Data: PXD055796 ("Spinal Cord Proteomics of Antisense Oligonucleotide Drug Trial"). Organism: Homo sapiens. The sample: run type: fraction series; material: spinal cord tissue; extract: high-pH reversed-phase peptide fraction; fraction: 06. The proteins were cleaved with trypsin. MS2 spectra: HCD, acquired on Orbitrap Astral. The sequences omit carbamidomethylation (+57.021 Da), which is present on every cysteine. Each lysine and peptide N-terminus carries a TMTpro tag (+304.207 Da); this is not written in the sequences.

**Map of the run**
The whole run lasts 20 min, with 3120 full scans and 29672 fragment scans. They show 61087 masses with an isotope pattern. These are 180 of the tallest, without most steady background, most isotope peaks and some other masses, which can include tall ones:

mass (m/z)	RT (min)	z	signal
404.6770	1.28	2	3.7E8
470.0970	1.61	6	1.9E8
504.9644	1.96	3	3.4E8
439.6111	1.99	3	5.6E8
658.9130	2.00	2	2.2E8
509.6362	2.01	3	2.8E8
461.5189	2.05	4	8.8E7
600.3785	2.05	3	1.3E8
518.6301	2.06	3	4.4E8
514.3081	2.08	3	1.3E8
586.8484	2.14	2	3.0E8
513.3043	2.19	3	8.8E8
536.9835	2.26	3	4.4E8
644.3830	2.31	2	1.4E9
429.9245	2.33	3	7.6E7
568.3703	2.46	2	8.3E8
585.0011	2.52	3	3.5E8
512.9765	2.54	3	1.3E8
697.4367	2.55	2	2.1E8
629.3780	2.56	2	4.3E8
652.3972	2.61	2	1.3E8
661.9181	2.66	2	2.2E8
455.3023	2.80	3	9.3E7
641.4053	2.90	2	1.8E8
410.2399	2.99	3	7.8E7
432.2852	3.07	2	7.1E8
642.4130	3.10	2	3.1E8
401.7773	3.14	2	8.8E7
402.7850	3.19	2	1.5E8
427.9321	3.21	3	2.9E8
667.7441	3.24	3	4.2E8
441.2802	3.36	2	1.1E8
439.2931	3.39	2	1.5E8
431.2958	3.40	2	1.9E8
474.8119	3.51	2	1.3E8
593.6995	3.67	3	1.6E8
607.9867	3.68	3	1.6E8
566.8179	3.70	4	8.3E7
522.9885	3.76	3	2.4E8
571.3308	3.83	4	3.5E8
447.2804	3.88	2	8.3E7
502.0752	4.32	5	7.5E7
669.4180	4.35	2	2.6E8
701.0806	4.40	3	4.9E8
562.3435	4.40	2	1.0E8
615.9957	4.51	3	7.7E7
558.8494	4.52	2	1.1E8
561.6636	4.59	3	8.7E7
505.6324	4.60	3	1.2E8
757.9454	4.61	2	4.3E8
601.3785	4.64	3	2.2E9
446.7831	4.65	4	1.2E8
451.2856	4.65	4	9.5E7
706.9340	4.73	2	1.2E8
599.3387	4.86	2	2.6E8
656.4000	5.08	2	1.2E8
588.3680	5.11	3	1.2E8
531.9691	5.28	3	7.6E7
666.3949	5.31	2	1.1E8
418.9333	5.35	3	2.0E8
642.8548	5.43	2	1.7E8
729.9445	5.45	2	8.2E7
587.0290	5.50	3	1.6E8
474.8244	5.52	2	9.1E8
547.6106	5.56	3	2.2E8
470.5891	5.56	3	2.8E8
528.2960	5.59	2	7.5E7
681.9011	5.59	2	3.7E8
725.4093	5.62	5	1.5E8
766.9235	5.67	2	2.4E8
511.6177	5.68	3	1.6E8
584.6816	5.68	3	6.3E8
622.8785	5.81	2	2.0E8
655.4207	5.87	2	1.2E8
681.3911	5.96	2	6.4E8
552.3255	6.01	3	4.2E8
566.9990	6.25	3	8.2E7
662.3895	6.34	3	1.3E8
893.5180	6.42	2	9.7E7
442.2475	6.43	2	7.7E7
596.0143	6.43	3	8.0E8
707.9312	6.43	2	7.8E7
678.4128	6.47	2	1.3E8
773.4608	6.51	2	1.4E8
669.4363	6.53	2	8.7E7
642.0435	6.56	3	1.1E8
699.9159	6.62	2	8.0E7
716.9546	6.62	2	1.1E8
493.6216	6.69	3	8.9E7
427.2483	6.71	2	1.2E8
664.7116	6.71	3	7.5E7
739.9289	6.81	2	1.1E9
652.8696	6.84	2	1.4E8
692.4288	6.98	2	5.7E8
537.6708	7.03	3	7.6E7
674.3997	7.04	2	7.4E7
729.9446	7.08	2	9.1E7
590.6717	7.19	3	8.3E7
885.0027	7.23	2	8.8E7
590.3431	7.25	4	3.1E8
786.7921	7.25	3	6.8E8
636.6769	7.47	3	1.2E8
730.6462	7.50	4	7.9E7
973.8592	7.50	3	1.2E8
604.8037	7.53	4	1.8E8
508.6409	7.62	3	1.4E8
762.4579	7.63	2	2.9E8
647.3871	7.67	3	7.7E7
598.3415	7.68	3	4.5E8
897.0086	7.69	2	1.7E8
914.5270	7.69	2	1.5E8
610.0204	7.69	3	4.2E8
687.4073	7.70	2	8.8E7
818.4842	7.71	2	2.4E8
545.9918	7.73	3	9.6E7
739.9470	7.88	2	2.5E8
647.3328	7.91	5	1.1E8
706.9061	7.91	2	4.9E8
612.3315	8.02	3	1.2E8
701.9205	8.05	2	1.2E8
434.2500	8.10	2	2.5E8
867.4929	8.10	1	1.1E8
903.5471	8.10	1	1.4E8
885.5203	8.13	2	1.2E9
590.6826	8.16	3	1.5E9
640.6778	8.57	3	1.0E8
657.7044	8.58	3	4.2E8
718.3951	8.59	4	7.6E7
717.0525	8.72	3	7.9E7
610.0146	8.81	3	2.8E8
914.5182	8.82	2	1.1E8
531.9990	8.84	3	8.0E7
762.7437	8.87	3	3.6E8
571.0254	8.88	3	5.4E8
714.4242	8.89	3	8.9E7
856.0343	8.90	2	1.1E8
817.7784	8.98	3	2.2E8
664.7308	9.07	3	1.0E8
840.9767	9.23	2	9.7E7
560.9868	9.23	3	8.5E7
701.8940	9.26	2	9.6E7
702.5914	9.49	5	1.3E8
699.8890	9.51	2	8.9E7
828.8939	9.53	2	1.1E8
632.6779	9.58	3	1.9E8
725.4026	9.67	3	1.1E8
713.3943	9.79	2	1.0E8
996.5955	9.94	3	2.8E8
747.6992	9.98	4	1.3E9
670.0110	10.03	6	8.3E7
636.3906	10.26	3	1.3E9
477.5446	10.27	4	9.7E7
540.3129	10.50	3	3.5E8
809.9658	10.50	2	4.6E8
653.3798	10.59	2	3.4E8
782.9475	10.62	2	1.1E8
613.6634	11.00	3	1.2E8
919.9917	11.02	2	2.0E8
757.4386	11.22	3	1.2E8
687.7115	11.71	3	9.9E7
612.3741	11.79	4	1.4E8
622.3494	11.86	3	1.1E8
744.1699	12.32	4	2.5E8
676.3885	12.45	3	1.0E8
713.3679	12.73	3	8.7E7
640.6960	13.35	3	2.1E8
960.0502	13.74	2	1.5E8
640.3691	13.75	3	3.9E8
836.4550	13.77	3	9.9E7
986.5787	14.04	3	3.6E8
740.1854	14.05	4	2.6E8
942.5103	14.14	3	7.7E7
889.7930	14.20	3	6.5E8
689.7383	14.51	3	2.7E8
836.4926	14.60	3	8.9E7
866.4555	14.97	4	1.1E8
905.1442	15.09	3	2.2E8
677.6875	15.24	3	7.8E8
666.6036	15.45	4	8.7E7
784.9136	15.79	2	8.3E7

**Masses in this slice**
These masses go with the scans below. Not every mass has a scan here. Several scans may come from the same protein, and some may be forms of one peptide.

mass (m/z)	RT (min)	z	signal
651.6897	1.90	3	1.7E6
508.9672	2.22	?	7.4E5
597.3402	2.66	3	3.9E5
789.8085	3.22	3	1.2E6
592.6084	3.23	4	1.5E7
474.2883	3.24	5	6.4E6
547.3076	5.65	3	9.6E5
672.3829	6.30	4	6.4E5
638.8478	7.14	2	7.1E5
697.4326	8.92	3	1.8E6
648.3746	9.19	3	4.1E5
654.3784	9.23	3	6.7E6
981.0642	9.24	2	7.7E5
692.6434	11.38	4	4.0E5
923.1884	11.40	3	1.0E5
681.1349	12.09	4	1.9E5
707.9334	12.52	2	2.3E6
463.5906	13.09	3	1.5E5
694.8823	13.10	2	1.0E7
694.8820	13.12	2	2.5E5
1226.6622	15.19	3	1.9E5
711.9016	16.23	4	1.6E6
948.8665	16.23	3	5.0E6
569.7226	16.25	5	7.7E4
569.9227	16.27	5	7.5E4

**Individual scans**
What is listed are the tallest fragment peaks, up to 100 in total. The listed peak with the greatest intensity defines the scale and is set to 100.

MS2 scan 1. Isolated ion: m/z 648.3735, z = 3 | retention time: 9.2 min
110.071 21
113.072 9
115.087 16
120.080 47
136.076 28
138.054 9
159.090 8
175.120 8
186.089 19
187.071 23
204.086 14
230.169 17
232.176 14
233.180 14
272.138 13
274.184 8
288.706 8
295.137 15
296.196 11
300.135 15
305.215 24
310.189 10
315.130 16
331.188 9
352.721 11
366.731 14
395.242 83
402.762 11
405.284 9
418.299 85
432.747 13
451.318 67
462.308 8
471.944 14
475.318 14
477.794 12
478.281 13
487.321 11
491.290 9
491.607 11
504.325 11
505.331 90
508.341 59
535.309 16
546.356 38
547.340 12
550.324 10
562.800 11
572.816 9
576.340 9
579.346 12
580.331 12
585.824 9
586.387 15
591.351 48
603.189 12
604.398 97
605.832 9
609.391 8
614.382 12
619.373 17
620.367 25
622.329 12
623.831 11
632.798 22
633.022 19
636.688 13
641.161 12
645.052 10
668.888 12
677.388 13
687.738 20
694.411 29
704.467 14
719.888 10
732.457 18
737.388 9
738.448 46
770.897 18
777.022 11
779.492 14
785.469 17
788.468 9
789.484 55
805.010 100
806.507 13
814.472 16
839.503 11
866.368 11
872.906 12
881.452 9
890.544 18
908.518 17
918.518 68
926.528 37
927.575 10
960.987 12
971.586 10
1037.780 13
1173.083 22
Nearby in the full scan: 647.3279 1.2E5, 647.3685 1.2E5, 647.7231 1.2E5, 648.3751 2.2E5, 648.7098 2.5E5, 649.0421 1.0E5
Ions assigned: 604.398 [b3], 505.331 [b2], 418.299 [b1], 918.518 [b6], 451.318 [y1], 508.341 [y2], 789.484 [b5], 120.080 [F immonium], 738.448 [y4], 926.528 [y6], 305.215 [tag ion], 732.457 [b4], 908.518 [y6-H2O], 315.130 [int QGE], 586.387 [b3-H2O], 704.467 [a4], 487.321 [b2-H2O], 839.503 [y5], 296.196 [y3(2+)]
Suggested sequence: LSVQGEVSTFT[Dehydrated]GK
P(correct): 55%
Also possible: LSVQGEVST[Dehydrated]FTGK [15%]; something else [30%]
The doubt is over which residue is modified.
Protein: Malectin (MLEC, Q14165), if the peptide is right

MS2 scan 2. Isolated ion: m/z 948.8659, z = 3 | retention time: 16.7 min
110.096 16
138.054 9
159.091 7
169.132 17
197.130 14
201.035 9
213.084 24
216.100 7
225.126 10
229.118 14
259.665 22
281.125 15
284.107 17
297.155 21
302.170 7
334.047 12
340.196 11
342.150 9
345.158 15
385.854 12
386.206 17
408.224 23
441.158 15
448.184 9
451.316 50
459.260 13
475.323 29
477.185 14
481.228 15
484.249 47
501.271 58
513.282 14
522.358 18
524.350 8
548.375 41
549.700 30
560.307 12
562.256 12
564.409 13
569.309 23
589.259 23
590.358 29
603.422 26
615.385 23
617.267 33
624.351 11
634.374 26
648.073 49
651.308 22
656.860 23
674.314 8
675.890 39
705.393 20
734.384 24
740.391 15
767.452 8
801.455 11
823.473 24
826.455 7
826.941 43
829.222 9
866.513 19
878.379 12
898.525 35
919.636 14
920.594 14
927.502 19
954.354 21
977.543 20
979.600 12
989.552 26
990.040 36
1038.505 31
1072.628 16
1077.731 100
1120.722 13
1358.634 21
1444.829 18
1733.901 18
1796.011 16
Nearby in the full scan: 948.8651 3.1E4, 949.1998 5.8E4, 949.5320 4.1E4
Ions assigned: 451.316 [y1], 590.358 [b2], 823.473 [y12(2+)], 705.393 [b3], 866.513 [y5], 522.358 [y2], 979.600 [y6], 159.091 [W immonium]
Suggested sequence: WVDPNSPVLLEDPVLCALAK
P(correct): 90%
Protein: Aldo-keto reductase family 1 member C3 (AKR1C3, P42330) (or a close relative)

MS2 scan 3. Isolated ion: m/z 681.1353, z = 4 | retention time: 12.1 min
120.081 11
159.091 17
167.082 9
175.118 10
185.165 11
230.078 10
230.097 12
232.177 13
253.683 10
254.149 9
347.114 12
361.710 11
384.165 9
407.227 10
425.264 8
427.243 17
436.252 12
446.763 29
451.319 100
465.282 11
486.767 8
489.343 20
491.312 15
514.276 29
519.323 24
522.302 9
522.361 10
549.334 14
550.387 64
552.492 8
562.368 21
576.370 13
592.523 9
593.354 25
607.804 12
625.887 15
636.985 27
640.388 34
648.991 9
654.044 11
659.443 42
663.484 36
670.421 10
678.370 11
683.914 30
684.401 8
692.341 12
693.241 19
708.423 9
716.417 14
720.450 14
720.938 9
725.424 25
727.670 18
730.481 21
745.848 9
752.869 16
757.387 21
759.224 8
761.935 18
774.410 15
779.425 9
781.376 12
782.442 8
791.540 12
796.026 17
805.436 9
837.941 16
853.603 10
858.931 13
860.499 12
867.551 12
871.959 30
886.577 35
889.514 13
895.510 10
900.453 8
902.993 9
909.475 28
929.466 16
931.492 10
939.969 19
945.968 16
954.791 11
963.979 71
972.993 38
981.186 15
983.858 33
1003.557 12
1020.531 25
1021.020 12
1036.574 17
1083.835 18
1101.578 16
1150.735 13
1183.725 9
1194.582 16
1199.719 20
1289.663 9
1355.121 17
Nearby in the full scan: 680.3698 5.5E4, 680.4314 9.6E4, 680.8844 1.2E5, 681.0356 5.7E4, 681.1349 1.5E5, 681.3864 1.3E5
Ions assigned: 451.319 [y1], 963.979 [b15-H2O(2+)], 550.387 [y2], 972.993 [b15(2+)], 663.484 [y3], 640.388 [b9(2+)], 683.914 [b10(2+)], 871.959 [b13(2+)], 1020.531 [b16-H2O(2+)], 725.424 [b11-H2O(2+)], 519.323 [b7(2+)], 730.481 [b4], 489.343 [b2], 929.466 [b14(2+)], 1150.735 [b8], 1021.020 [b16-NH3(2+)], 867.551 [b5], 805.436 [b12-H2O(2+)], 425.264 [b5-H2O(2+)], 782.442 [y18(3+)]
Suggested sequence: AILQHLGLESTCDDSIIVK selected as M+1
P(correct): 99%
Protein: Hexokinase-2 (HK2, P52789)

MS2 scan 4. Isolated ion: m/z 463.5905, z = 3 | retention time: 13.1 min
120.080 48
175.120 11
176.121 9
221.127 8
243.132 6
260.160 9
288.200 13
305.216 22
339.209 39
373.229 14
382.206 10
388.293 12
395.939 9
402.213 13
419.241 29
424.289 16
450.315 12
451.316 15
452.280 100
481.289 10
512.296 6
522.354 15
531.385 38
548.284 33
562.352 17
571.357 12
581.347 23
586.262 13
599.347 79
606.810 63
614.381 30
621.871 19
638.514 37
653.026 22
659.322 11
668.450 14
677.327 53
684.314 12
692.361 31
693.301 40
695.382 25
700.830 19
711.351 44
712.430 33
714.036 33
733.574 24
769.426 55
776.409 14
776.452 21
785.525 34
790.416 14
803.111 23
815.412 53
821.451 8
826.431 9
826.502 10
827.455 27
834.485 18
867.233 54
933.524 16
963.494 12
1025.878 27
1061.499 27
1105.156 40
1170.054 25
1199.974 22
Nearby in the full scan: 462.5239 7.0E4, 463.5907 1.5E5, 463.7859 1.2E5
Ions assigned: 452.280 [b1], 599.347 [b2], 677.327 [y5], 120.080 [F immonium], 548.284 [y4], 712.430 [b3], 419.241 [y3], 424.289 [a1], 790.416 [y6], 288.200 [y2], 402.213 [y3-NH3], 571.357 [a2], 659.322 [y5-H2O], 175.120 [y1]
Suggested sequence: FFIEEMIR
P(correct): 99%
Protein: UDP-glucose 4-epimerase (GALE, Q14376)

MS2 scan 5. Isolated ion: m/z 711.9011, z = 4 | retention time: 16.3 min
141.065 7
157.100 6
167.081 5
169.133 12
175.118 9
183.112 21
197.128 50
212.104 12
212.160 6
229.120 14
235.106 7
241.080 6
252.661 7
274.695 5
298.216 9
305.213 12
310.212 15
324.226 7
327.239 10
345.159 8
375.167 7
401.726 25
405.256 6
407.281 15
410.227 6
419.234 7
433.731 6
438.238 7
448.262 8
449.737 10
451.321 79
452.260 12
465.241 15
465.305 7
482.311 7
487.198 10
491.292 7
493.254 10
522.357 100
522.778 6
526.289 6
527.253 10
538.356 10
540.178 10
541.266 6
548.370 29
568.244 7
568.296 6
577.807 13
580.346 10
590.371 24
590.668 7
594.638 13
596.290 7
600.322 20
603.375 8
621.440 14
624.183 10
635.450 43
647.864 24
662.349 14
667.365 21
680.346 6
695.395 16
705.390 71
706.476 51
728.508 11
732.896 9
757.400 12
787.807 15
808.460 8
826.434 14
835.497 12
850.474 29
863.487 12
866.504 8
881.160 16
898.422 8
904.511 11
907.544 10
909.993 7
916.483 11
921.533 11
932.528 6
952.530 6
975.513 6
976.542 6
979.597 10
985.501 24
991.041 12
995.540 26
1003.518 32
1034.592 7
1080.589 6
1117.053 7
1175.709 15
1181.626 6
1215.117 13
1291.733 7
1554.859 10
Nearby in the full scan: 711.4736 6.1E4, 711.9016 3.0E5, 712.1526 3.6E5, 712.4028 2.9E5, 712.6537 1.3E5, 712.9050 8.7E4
Same neutral mass as scan 2, at another charge and at about the same time. Recurring here: scan 2's b2, b3, y1, y2, y5 and y6.
Ions assigned: 522.357 [y2], 451.321 [y1], 705.390 [b3], 706.476 [y4], 635.450 [y3], 1003.518 [b6], 985.501 [b6-H2O], 590.371 [b2], 667.365 [int PVLLED], 1175.709 [y8], 310.212 [int PVL], 305.213 [tag ion], 916.483 [b5], 921.533 [y14(2+)], 979.597 [y6], 1554.859 [b11], 866.504 [y5], 345.159 [int LCA], 491.292 [b1], 1181.626 [b8-H2O]
Suggested sequence: WVDPNSPVLLEDPVLCALAK
P(correct): 99%
Protein: Aldo-keto reductase family 1 member C3 (AKR1C3, P42330) (or a close relative)

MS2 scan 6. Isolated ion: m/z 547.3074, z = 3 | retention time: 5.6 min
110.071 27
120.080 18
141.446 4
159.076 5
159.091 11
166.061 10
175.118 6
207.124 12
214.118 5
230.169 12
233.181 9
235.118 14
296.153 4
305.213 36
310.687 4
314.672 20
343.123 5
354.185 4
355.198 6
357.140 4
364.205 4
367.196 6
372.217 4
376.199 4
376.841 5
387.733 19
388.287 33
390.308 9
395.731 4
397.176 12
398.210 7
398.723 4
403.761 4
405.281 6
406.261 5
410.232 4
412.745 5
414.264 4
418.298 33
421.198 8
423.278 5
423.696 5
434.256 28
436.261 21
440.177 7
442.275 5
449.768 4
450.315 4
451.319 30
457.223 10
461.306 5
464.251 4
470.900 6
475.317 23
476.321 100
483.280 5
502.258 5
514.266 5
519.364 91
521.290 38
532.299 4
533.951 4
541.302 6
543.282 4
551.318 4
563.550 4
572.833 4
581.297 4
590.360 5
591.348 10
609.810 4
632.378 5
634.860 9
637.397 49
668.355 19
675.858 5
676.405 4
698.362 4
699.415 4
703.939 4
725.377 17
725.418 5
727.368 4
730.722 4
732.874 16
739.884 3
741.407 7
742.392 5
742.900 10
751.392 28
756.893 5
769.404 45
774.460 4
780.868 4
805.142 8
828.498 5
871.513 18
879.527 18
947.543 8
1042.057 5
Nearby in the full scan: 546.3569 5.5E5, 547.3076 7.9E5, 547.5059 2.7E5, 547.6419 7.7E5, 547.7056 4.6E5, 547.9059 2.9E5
Ions assigned: 637.397 [y2], 769.404 [b4], 521.290 [b2], 305.213 [tag ion], 451.319 [y1], 751.392 [b4-H2O], 110.071 [H immonium], 436.261 [y4(2+)], 387.733 [y3(2+)], 668.355 [b3], 120.080 [F immonium], 871.513 [y4], 159.091 [W immonium], 421.198 [int PHW], 741.407 [a4], 541.302 [parent-H2O(3+)], 406.261 [b1], 502.258 [b6(2+)], 310.687 [y2-NH3(2+)], 774.460 [y3], 551.318 [y6-H2O(2+)]
Suggested sequence: TDFTPHWK
P(correct): 99%
Protein: Transcriptional repressor p66-beta (GATAD2B, Q8WXI9)

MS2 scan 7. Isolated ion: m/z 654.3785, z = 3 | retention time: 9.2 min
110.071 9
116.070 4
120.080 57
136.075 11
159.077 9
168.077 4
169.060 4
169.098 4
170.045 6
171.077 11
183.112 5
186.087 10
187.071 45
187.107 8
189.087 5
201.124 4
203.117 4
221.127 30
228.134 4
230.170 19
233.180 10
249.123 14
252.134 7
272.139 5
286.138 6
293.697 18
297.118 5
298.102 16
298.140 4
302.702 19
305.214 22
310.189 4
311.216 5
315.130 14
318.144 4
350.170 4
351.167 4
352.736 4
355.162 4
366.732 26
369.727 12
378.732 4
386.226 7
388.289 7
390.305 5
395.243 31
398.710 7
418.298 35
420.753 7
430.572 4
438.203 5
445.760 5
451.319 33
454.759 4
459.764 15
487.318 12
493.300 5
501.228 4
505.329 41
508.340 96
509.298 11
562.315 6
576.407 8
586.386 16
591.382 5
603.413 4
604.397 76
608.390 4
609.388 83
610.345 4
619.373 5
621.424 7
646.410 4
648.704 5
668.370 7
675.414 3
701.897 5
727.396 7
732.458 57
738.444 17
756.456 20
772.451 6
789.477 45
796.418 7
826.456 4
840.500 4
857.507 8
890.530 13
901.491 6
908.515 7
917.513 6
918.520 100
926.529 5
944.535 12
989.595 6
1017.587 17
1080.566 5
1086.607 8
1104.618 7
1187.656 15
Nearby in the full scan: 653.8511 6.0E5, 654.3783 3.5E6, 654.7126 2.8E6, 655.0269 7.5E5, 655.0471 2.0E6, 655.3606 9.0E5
Ions assigned: 918.520 [b6], 508.340 [y2], 609.388 [y3], 604.397 [b3], 120.080 [F immonium], 732.458 [b4], 187.071 [int GE], 789.477 [b5], 505.329 [b2], 418.298 [b1], 451.319 [y1], 221.127 [int TF-CO], 305.214 [tag ion], 756.456 [y4], 738.444 [y4-H2O], 1017.587 [b7], 586.386 [b3-H2O], 1187.656 [b9-H2O], 249.123 [int TF], 315.130 [int QGE], 890.530 [a6], 944.535 [y6], 487.318 [b2-H2O], 369.727 [y4-H2O(2+)], 171.077 [int ST-H2O], 186.087 [int QG], 159.077 [int TG], 576.407 [a3], 857.507 [y5], 1086.607 [b8-H2O], 187.107 [int SV], 1104.618 [b8], 286.138 [int GEV], 901.491 [b6-NH3], 772.451 [b5-NH3], 989.595 [a7], 390.305 [a1], 926.529 [y6-H2O], 591.382 [y3-H2O], 189.087 [int ST], 648.704 [parent-NH3(3+)], 297.118 [int QGE-H2O], 169.098 [int SV-H2O], 169.060 [int GE-H2O], 228.134 [int VQ], 350.170 [int TFT], 378.732 [y4(2+)]
Suggested sequence: LSVQGEVSTFTGK
P(correct): 99%
Protein: Malectin (MLEC, Q14165)

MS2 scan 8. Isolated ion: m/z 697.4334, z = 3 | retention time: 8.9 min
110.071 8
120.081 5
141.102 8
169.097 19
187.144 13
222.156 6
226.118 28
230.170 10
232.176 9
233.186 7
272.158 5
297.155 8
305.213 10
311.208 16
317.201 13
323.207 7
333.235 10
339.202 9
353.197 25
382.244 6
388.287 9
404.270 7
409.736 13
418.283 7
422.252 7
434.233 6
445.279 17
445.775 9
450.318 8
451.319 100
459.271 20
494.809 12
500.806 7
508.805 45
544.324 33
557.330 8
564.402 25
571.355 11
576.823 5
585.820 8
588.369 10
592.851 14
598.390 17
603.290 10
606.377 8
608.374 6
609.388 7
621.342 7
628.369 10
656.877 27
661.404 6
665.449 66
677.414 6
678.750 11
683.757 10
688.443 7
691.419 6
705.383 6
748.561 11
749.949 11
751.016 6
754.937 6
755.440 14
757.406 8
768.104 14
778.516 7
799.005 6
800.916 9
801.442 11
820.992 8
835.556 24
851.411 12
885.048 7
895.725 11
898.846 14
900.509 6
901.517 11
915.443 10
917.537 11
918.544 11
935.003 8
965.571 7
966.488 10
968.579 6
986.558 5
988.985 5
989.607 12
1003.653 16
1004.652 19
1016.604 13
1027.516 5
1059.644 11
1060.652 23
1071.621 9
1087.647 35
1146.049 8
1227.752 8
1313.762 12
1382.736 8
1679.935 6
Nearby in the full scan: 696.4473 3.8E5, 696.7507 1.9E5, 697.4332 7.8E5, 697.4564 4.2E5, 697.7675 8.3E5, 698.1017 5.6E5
Ions assigned: 451.319 [y1], 665.449 [y3], 508.805 [b6(2+)], 1087.647 [b7], 544.324 [b7(2+)], 226.118 [int PAG], 656.877 [b10(2+)], 564.402 [y2], 353.197 [b3(2+)], 835.556 [y5], 459.271 [b5(2+)], 1004.652 [y7 M+1], 169.097 [int AP], 1003.653 [y7], 592.851 [b8(2+)], 1016.604 [b6], 409.736 [b4(2+)], 918.544 [b5 M+1], 917.537 [b5], 1059.644 [a7], 801.442 [b4-NH3], 305.213 [tag ion], 628.369 [b9(2+)], 339.202 [int VAPA], 141.102 [int AP-CO], 297.155 [int APAG], 418.283 [y5(2+)], 754.937 [b12-H2O(2+)], 900.509 [b5-NH3], 705.383 [b3], 272.158 [int GIT]
Suggested sequence: REDLVVAPAGITLK
P(correct): 99%
Protein: Inosine-5'-monophosphate dehydrogenase 2 (IMPDH2, P12268)

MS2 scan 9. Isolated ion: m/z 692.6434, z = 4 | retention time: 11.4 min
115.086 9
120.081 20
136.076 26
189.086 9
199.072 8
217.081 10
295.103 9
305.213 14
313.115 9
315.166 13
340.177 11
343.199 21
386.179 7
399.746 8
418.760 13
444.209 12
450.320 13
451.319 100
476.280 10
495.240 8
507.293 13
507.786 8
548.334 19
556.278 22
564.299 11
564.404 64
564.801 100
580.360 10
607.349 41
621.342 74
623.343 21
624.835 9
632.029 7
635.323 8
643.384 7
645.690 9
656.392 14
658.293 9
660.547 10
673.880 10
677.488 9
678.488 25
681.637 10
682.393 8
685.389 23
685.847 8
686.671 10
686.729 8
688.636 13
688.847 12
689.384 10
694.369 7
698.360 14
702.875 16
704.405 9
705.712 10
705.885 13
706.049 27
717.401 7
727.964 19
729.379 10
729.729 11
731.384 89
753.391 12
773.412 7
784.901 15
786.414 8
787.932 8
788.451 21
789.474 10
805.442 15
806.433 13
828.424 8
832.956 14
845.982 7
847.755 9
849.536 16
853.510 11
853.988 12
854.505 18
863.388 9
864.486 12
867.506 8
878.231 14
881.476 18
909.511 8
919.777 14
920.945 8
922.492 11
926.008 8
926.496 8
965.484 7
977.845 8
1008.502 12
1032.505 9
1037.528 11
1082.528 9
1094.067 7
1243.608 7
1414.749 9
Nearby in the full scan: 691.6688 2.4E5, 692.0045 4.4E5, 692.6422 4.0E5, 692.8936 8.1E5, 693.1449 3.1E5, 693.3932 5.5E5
Ions assigned: 564.801 [b9(2+)], 451.319 [y1], 731.384 [b12(2+)], 621.342 [b10(2+)], 564.404 [y2], 136.076 [Y immonium], 685.389 [b4], 343.199 [b4(2+)], 548.334 [b3], 702.875 [b11(2+)], 305.213 [tag ion], 315.166 [int NSL], 507.293 [b8(2+)], 444.209 [int ENSL], 1037.528 [b18-NH3(2+)], 677.488 [y3], 787.932 [b13(2+)], 399.746 [b5(2+)], 926.496 [y15-NH3(2+)], 926.008 [y15-H2O(2+)], 1094.067 [b19-NH3(2+)]
Suggested sequence: VGSHITGGDIYGIVSENSLIK
P(correct): 99%
Protein: V-type proton ATPase catalytic subunit A (ATP6V1A, P38606)

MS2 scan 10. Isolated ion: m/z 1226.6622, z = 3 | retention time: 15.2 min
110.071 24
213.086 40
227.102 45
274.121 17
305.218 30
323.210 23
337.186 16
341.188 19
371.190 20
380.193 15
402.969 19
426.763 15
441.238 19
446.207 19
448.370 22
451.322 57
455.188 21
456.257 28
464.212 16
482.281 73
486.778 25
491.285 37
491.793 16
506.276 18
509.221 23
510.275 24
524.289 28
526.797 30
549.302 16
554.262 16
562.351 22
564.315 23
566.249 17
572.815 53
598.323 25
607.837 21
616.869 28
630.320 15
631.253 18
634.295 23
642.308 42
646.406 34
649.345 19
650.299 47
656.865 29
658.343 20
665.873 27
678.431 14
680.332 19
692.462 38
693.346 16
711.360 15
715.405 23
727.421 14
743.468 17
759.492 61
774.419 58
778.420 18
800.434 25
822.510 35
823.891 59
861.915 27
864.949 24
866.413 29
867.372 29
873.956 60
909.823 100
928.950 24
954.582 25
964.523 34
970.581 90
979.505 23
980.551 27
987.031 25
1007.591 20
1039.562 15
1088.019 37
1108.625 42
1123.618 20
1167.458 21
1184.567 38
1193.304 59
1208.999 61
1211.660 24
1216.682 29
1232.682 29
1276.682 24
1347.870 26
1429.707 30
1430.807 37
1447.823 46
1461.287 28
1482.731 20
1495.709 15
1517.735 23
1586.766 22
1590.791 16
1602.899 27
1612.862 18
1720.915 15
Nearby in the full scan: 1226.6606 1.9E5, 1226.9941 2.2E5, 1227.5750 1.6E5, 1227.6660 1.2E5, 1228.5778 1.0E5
Ions assigned: 482.281 [b6-H2O(2+)], 451.322 [y1], 572.815 [b7(2+)], 1447.823 [y9], 1108.625 [y6], 692.462 [y3], 491.285 [b6(2+)], 1430.807 [y9-NH3], 656.865 [b9-H2O(2+)], 665.873 [b9(2+)], 110.071 [H immonium], 715.405 [b10(2+)], 1007.591 [y5], 1612.862 [b13-H2O], 778.420 [b12-H2O(2+)], 743.468 [b4], 1720.915 [y11]
Suggested sequence: LLPDHTYSVVSGGDPLCIPELTWEQLK selected as M+2
P(correct): 85%
Also possible: something else [15%]
Protein: Presequence protease, mitochondrial (PITRM1, Q5JRX3)

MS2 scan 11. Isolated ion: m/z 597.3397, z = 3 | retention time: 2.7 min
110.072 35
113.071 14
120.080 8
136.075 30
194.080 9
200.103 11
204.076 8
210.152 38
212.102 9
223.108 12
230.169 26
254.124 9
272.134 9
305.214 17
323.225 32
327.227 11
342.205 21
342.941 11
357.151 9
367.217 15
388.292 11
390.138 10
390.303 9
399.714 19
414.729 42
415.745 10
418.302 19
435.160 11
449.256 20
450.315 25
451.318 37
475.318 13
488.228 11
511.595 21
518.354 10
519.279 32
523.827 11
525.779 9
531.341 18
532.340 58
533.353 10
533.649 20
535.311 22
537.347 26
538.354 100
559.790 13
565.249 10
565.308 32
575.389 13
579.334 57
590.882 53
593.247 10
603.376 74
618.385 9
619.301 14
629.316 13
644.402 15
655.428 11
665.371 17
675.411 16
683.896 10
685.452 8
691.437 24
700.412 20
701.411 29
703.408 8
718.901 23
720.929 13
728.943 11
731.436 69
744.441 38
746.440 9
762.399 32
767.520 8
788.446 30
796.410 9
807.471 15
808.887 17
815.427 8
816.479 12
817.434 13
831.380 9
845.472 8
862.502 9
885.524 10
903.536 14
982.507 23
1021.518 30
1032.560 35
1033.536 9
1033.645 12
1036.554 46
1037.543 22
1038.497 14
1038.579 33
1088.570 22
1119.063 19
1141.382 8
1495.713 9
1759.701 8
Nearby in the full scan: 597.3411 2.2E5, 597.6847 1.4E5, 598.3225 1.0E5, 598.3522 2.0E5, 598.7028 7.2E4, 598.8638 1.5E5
Ions assigned: 538.354 [y2], 603.376 [b4], 731.436 [b5], 532.340 [b3], 451.318 [y1], 788.446 [y4], 136.075 [Y immonium], 701.411 [y3], 342.205 [y3-H2O(2+)], 418.302 [b1], 305.214 [tag ion], 475.318 [b2], 390.303 [a1]
Suggested sequence: IGGAQN[Deamidated]RSYSK
P(correct): 85%
Also possible: something else [15%]
Protein: Macrophage migration inhibitory factor (MIF, P14174)

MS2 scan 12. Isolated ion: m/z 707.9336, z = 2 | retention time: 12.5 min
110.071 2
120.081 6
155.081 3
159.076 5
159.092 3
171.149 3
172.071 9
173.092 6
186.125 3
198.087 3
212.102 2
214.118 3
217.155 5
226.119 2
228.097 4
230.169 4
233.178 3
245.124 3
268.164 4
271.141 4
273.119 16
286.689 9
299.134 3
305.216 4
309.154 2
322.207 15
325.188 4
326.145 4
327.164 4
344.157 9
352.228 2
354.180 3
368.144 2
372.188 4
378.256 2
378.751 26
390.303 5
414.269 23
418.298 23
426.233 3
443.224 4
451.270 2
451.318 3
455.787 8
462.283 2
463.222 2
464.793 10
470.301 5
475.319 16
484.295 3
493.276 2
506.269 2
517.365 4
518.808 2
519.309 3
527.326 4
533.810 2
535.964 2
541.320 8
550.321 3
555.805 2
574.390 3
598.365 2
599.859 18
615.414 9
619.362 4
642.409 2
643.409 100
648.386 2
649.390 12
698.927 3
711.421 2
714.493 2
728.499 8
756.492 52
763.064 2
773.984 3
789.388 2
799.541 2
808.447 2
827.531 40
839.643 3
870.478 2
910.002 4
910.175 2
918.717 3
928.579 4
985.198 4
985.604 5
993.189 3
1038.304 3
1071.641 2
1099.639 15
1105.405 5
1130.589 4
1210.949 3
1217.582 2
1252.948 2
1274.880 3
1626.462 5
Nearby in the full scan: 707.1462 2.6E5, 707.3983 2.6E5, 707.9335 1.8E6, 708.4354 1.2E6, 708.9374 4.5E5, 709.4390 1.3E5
Ions assigned: 643.409 [b4], 756.492 [b5], 827.531 [b6], 418.298 [b1], 475.319 [b2], 273.119 [int TGN], 1099.639 [b9], 615.414 [a4], 344.157 [int ATGN], 728.499 [a5], 390.303 [a1], 985.604 [b8], 217.155 [y2], 305.216 [tag ion], 928.579 [b7], 271.141 [int GNV], 372.188 [int TGNV], 698.927 [parent-H2O(2+)], 226.119 [int GPA], 1071.641 [a9]
Suggested sequence: LGPALATGNVVV
P(correct): 99%
Protein: Aldehyde dehydrogenase, mitochondrial (ALDH2, P05091)

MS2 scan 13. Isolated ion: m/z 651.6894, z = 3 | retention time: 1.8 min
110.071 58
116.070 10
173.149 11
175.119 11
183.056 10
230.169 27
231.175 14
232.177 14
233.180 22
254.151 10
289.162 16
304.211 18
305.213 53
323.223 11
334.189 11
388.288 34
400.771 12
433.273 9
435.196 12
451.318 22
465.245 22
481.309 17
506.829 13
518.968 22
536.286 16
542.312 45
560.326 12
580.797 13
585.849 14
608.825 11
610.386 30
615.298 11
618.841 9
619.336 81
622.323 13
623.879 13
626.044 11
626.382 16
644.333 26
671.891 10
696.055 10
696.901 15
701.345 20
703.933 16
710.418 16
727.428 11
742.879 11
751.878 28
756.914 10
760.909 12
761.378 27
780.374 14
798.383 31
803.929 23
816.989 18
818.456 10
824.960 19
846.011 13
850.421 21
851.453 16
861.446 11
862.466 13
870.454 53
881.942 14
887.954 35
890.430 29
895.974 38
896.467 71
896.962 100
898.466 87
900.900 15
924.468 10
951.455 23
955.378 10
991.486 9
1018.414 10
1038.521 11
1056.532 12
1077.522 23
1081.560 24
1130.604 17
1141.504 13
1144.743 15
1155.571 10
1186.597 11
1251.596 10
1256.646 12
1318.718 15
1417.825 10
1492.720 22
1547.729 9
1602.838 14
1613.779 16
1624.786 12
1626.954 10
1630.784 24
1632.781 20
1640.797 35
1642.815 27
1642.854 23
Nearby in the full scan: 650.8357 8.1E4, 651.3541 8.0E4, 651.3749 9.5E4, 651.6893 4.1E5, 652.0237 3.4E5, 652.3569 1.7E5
Ions assigned: 305.213 [tag ion], 870.454 [y4], 542.312 [b4(2+)], 751.878 [b7(2+)], 451.318 [y1], 465.245 [b1], 536.286 [b2], 710.418 [y3], 622.323 [b5(2+)], 742.879 [b7-H2O(2+)]
Suggested sequence: CAKDCVCK
P(correct): 90%
Protein: Metallothionein-3 (MT3, P25713)

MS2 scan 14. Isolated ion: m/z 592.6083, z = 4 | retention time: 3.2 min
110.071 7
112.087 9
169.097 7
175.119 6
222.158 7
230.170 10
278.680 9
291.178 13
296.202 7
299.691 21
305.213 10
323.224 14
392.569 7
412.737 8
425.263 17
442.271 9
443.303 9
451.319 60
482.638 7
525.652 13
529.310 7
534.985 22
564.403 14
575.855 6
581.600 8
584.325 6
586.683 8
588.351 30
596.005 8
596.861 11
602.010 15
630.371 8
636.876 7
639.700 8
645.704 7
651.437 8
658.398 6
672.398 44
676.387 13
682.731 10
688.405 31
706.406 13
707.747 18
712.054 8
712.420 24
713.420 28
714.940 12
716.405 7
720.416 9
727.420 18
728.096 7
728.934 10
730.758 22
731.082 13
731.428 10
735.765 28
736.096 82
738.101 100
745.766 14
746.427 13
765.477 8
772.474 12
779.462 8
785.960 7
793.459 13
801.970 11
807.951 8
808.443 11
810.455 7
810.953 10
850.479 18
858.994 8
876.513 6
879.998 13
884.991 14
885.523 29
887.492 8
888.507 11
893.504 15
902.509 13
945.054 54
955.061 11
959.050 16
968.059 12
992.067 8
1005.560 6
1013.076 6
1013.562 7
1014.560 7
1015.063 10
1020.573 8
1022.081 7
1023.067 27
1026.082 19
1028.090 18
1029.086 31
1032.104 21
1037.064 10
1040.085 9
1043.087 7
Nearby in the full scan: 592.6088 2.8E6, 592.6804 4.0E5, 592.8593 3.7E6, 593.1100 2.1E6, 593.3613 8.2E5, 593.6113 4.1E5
Ions assigned: 451.319 [y1], 672.398 [b9-NH3(2+)], 588.351 [y8(2+)], 885.523 [y13(2+)], 534.985 [b11(3+)], 299.691 [b2(2+)], 850.479 [b12-NH3(2+)], 959.050 [b14(2+)], 893.504 [b13-H2O(2+)], 602.010 [b13(3+)], 564.403 [y2], 793.459 [b11-NH3(2+)], 291.178 [b2-NH3(2+)], 902.509 [b13(2+)], 772.474 [y11(2+)], 801.970 [b11(2+)], 596.861 [b7(2+)], 955.061 [y14-NH3(2+)], 728.934 [b10-NH3(2+)], 305.213 [tag ion], 112.087 [R-NH3 immonium], 442.271 [b1], 639.700 [b14(3+)], 651.437 [y3], 412.737 [b4(2+)], 858.994 [b12(2+)], 765.477 [y4], 636.876 [b8-NH3(2+)], 110.071 [H immonium], 876.513 [y5-H2O]
Suggested sequence: HRPELVRPALENSLK
P(correct): 99%
Protein: Aldo-keto reductase family 1 member C3 (AKR1C3, P42330)

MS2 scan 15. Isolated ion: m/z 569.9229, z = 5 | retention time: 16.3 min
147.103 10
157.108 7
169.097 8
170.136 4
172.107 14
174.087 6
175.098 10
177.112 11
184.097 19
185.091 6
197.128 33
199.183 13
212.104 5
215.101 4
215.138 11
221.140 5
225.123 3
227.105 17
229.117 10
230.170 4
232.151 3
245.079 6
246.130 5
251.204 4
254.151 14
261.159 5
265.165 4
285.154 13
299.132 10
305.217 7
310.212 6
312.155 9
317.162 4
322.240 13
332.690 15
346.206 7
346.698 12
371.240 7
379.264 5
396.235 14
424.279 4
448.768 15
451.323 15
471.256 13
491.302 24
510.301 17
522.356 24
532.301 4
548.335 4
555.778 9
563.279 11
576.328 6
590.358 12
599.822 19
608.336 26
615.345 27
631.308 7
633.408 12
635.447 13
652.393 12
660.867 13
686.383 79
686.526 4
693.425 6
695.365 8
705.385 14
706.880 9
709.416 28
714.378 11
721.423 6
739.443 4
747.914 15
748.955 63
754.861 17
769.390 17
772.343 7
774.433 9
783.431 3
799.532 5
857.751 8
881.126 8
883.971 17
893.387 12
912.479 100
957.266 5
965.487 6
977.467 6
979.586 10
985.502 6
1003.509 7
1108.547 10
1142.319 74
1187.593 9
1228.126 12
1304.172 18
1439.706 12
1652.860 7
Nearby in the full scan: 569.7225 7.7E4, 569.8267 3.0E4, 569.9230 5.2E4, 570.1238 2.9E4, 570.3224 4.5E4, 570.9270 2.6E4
Ions assigned: 522.356 [y2], 491.302 [b1], 451.323 [y1], 705.385 [b3], 635.447 [y3], 590.358 [b2], 979.586 [y6], 1003.509 [b6], 1652.860 [b12-NH3], 985.502 [b6-H2O]
Suggested sequence: WVDPNSPVLLEDPVLCALAK selected as M+1
P(correct): 90%
Protein: Aldo-keto reductase family 1 member C3 (AKR1C3, P42330) (or a close relative)

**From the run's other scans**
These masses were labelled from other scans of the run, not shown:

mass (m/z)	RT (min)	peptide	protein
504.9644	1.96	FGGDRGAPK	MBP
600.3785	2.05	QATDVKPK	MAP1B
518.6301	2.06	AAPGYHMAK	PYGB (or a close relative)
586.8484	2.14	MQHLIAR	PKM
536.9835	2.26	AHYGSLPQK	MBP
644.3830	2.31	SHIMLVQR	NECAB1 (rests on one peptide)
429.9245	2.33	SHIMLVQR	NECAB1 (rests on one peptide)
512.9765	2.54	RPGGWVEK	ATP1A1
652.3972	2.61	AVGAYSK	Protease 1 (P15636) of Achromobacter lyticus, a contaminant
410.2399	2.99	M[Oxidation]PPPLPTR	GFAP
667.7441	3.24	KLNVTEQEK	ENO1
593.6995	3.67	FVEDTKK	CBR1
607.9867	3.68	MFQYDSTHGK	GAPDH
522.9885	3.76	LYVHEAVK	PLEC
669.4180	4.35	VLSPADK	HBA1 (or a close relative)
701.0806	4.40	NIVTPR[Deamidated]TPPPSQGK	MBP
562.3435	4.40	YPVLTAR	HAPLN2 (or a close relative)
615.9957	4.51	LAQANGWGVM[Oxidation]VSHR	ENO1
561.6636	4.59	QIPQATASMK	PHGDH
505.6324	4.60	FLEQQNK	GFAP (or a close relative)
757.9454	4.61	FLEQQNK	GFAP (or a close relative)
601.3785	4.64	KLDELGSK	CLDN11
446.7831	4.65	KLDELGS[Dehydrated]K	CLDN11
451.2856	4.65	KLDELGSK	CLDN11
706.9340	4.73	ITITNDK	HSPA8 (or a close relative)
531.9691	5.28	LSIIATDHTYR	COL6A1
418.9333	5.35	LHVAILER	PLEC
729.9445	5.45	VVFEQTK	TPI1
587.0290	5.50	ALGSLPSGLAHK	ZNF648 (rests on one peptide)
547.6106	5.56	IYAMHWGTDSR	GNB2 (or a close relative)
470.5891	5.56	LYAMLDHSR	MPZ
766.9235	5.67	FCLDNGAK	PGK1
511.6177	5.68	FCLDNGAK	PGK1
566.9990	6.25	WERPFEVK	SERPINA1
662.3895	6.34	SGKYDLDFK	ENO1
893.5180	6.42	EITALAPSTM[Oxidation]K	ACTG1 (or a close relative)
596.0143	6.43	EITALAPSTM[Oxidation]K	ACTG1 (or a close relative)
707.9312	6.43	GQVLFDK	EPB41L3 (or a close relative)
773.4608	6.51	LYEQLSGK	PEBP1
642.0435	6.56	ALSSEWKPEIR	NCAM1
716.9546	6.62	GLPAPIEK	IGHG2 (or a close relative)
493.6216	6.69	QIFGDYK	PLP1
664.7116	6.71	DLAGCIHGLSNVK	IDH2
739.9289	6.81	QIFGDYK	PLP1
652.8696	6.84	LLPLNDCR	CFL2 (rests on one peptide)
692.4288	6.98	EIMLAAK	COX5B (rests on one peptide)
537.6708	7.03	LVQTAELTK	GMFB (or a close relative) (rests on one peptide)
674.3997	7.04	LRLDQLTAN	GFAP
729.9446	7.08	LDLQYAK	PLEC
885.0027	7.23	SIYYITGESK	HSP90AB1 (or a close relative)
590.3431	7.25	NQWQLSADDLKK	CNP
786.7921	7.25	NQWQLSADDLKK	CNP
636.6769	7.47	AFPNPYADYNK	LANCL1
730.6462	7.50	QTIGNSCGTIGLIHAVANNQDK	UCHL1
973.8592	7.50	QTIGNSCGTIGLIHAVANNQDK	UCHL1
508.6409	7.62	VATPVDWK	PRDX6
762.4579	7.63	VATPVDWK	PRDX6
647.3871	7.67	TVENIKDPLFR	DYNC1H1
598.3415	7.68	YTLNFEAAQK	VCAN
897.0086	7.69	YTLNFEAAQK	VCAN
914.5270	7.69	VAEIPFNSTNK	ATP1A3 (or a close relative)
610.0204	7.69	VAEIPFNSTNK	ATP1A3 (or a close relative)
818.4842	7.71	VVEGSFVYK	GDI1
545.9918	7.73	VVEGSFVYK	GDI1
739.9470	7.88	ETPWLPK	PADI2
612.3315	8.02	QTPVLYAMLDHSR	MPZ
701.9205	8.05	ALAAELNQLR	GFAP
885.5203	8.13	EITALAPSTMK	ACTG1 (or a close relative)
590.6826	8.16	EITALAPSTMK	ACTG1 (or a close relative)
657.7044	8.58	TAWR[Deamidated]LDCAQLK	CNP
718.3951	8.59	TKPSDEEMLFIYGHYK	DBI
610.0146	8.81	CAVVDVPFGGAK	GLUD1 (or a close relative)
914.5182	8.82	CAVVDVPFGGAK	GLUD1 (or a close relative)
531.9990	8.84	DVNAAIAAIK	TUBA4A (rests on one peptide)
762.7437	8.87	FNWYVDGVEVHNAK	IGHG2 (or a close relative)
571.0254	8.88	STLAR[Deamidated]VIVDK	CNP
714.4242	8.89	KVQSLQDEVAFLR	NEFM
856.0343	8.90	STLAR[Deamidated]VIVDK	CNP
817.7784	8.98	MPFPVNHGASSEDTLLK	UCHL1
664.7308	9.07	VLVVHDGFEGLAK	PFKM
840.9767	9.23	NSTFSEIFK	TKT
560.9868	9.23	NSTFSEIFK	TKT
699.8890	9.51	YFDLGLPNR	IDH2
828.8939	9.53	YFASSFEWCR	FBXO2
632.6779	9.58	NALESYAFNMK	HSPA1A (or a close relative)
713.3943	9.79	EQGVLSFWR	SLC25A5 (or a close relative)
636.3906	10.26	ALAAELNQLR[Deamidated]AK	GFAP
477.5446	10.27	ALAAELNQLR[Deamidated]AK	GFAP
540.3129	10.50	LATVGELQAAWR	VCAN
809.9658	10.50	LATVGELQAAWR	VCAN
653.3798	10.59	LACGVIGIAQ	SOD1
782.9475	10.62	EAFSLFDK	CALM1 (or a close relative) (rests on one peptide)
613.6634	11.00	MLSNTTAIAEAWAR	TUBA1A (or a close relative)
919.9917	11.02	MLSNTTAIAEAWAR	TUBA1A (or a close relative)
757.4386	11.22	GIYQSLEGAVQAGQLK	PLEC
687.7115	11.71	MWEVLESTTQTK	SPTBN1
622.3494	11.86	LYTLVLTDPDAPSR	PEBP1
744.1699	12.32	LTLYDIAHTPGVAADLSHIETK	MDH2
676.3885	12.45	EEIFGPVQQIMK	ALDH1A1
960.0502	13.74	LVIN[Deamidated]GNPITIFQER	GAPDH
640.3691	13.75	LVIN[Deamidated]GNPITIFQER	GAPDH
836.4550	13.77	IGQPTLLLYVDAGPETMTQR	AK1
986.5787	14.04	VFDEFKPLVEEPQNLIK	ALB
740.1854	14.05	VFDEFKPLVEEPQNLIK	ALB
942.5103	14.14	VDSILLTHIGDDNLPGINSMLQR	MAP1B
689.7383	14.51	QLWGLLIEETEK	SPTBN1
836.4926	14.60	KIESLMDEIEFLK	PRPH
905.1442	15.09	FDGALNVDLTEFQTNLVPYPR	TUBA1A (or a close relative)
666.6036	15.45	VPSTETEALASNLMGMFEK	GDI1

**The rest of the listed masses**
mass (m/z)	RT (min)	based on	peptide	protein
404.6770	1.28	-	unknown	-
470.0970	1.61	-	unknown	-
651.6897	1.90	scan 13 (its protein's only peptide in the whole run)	CAKDCVCK	MT3 (rests on one peptide)
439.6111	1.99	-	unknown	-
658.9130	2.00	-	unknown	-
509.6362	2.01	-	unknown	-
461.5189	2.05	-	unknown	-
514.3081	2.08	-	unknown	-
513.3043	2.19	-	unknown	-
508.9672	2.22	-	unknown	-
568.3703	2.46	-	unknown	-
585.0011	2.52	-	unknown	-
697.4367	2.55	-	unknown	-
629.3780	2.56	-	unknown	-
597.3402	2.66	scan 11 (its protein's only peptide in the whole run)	IGGAQN[Deamidated]RSYSK	MIF (rests on one peptide)
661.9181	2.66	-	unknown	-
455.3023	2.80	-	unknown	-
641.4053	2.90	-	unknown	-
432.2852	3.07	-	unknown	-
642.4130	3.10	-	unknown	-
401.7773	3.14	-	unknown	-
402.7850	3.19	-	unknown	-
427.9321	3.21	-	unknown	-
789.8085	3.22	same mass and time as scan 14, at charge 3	HRPELVRPALENSLK	AKR1C3
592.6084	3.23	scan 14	HRPELVRPALENSLK	AKR1C3
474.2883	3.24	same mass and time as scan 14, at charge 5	HRPELVRPALENSLK	AKR1C3
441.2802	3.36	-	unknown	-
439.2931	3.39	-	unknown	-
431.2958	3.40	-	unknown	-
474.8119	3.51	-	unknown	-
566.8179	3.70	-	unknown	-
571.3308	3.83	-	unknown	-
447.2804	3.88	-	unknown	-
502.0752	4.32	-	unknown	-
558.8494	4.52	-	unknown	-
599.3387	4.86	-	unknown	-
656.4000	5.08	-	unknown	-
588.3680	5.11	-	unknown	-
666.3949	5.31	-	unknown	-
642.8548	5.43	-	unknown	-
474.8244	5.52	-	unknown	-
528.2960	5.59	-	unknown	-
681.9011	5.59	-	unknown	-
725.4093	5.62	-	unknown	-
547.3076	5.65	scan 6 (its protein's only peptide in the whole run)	TDFTPHWK	GATAD2B (rests on one peptide)
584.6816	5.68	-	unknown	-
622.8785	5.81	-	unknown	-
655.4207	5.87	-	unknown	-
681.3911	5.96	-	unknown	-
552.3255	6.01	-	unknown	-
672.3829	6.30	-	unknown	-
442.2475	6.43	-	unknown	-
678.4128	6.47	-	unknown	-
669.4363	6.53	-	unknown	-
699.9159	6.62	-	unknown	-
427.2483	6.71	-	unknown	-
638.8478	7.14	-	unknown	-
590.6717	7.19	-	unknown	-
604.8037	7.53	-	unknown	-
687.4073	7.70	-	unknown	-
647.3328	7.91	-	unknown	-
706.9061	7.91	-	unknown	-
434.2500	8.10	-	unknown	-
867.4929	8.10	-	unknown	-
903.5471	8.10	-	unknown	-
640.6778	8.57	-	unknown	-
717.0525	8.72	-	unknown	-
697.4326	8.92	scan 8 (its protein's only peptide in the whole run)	REDLVVAPAGITLK	IMPDH2 (rests on one peptide)
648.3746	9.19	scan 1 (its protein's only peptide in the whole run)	LSVQGEVSTFT[Dehydrated]GK (uncertain)	MLEC, if the peptide is right (rests on one peptide)
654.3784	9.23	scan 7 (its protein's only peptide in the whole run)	LSVQGEVSTFTGK	MLEC (rests on one peptide)
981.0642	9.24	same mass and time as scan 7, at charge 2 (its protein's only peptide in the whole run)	LSVQGEVSTFTGK	MLEC (rests on one peptide)
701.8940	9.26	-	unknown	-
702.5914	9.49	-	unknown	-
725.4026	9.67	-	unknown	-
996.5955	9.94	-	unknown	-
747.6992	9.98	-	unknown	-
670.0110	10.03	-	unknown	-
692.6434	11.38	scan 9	VGSHITGGDIYGIVSENSLIK	ATP6V1A
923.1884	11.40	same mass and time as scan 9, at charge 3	VGSHITGGDIYGIVSENSLIK	ATP6V1A
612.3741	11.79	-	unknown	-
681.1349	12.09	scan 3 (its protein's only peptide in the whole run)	AILQHLGLESTCDDSIIVK selected as M+1	HK2 (rests on one peptide)
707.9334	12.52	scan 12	LGPALATGNVVV	ALDH2
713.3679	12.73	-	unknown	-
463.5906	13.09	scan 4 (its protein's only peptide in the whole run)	FFIEEMIR	GALE (rests on one peptide)
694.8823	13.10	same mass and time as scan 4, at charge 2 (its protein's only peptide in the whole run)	FFIEEMIR	GALE (rests on one peptide)
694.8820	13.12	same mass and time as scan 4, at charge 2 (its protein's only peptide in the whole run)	FFIEEMIR	GALE (rests on one peptide)
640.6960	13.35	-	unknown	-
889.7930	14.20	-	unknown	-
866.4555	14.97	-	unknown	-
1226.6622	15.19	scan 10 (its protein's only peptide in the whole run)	LLPDHTYSVVSGGDPLCIPELTWEQLK selected as M+2	PITRM1 (rests on one peptide)
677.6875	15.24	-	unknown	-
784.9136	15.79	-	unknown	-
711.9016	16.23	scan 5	WVDPNSPVLLEDPVLCALAK	AKR1C3 (or a close relative)
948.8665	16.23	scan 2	WVDPNSPVLLEDPVLCALAK	AKR1C3 (or a close relative)
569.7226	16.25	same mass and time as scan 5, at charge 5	WVDPNSPVLLEDPVLCALAK	AKR1C3 (or a close relative)
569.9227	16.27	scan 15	WVDPNSPVLLEDPVLCALAK selected as M+1	AKR1C3 (or a close relative)

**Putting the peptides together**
- Scans 2, 5, 14 and 15: 2 peptides of Aldo-keto reductase family 1 member C3 (AKR1C3, P42330). These scans cover residues 90-104 and 227-246 of its 323 residues. 1 of the peptides could also come from a close relative.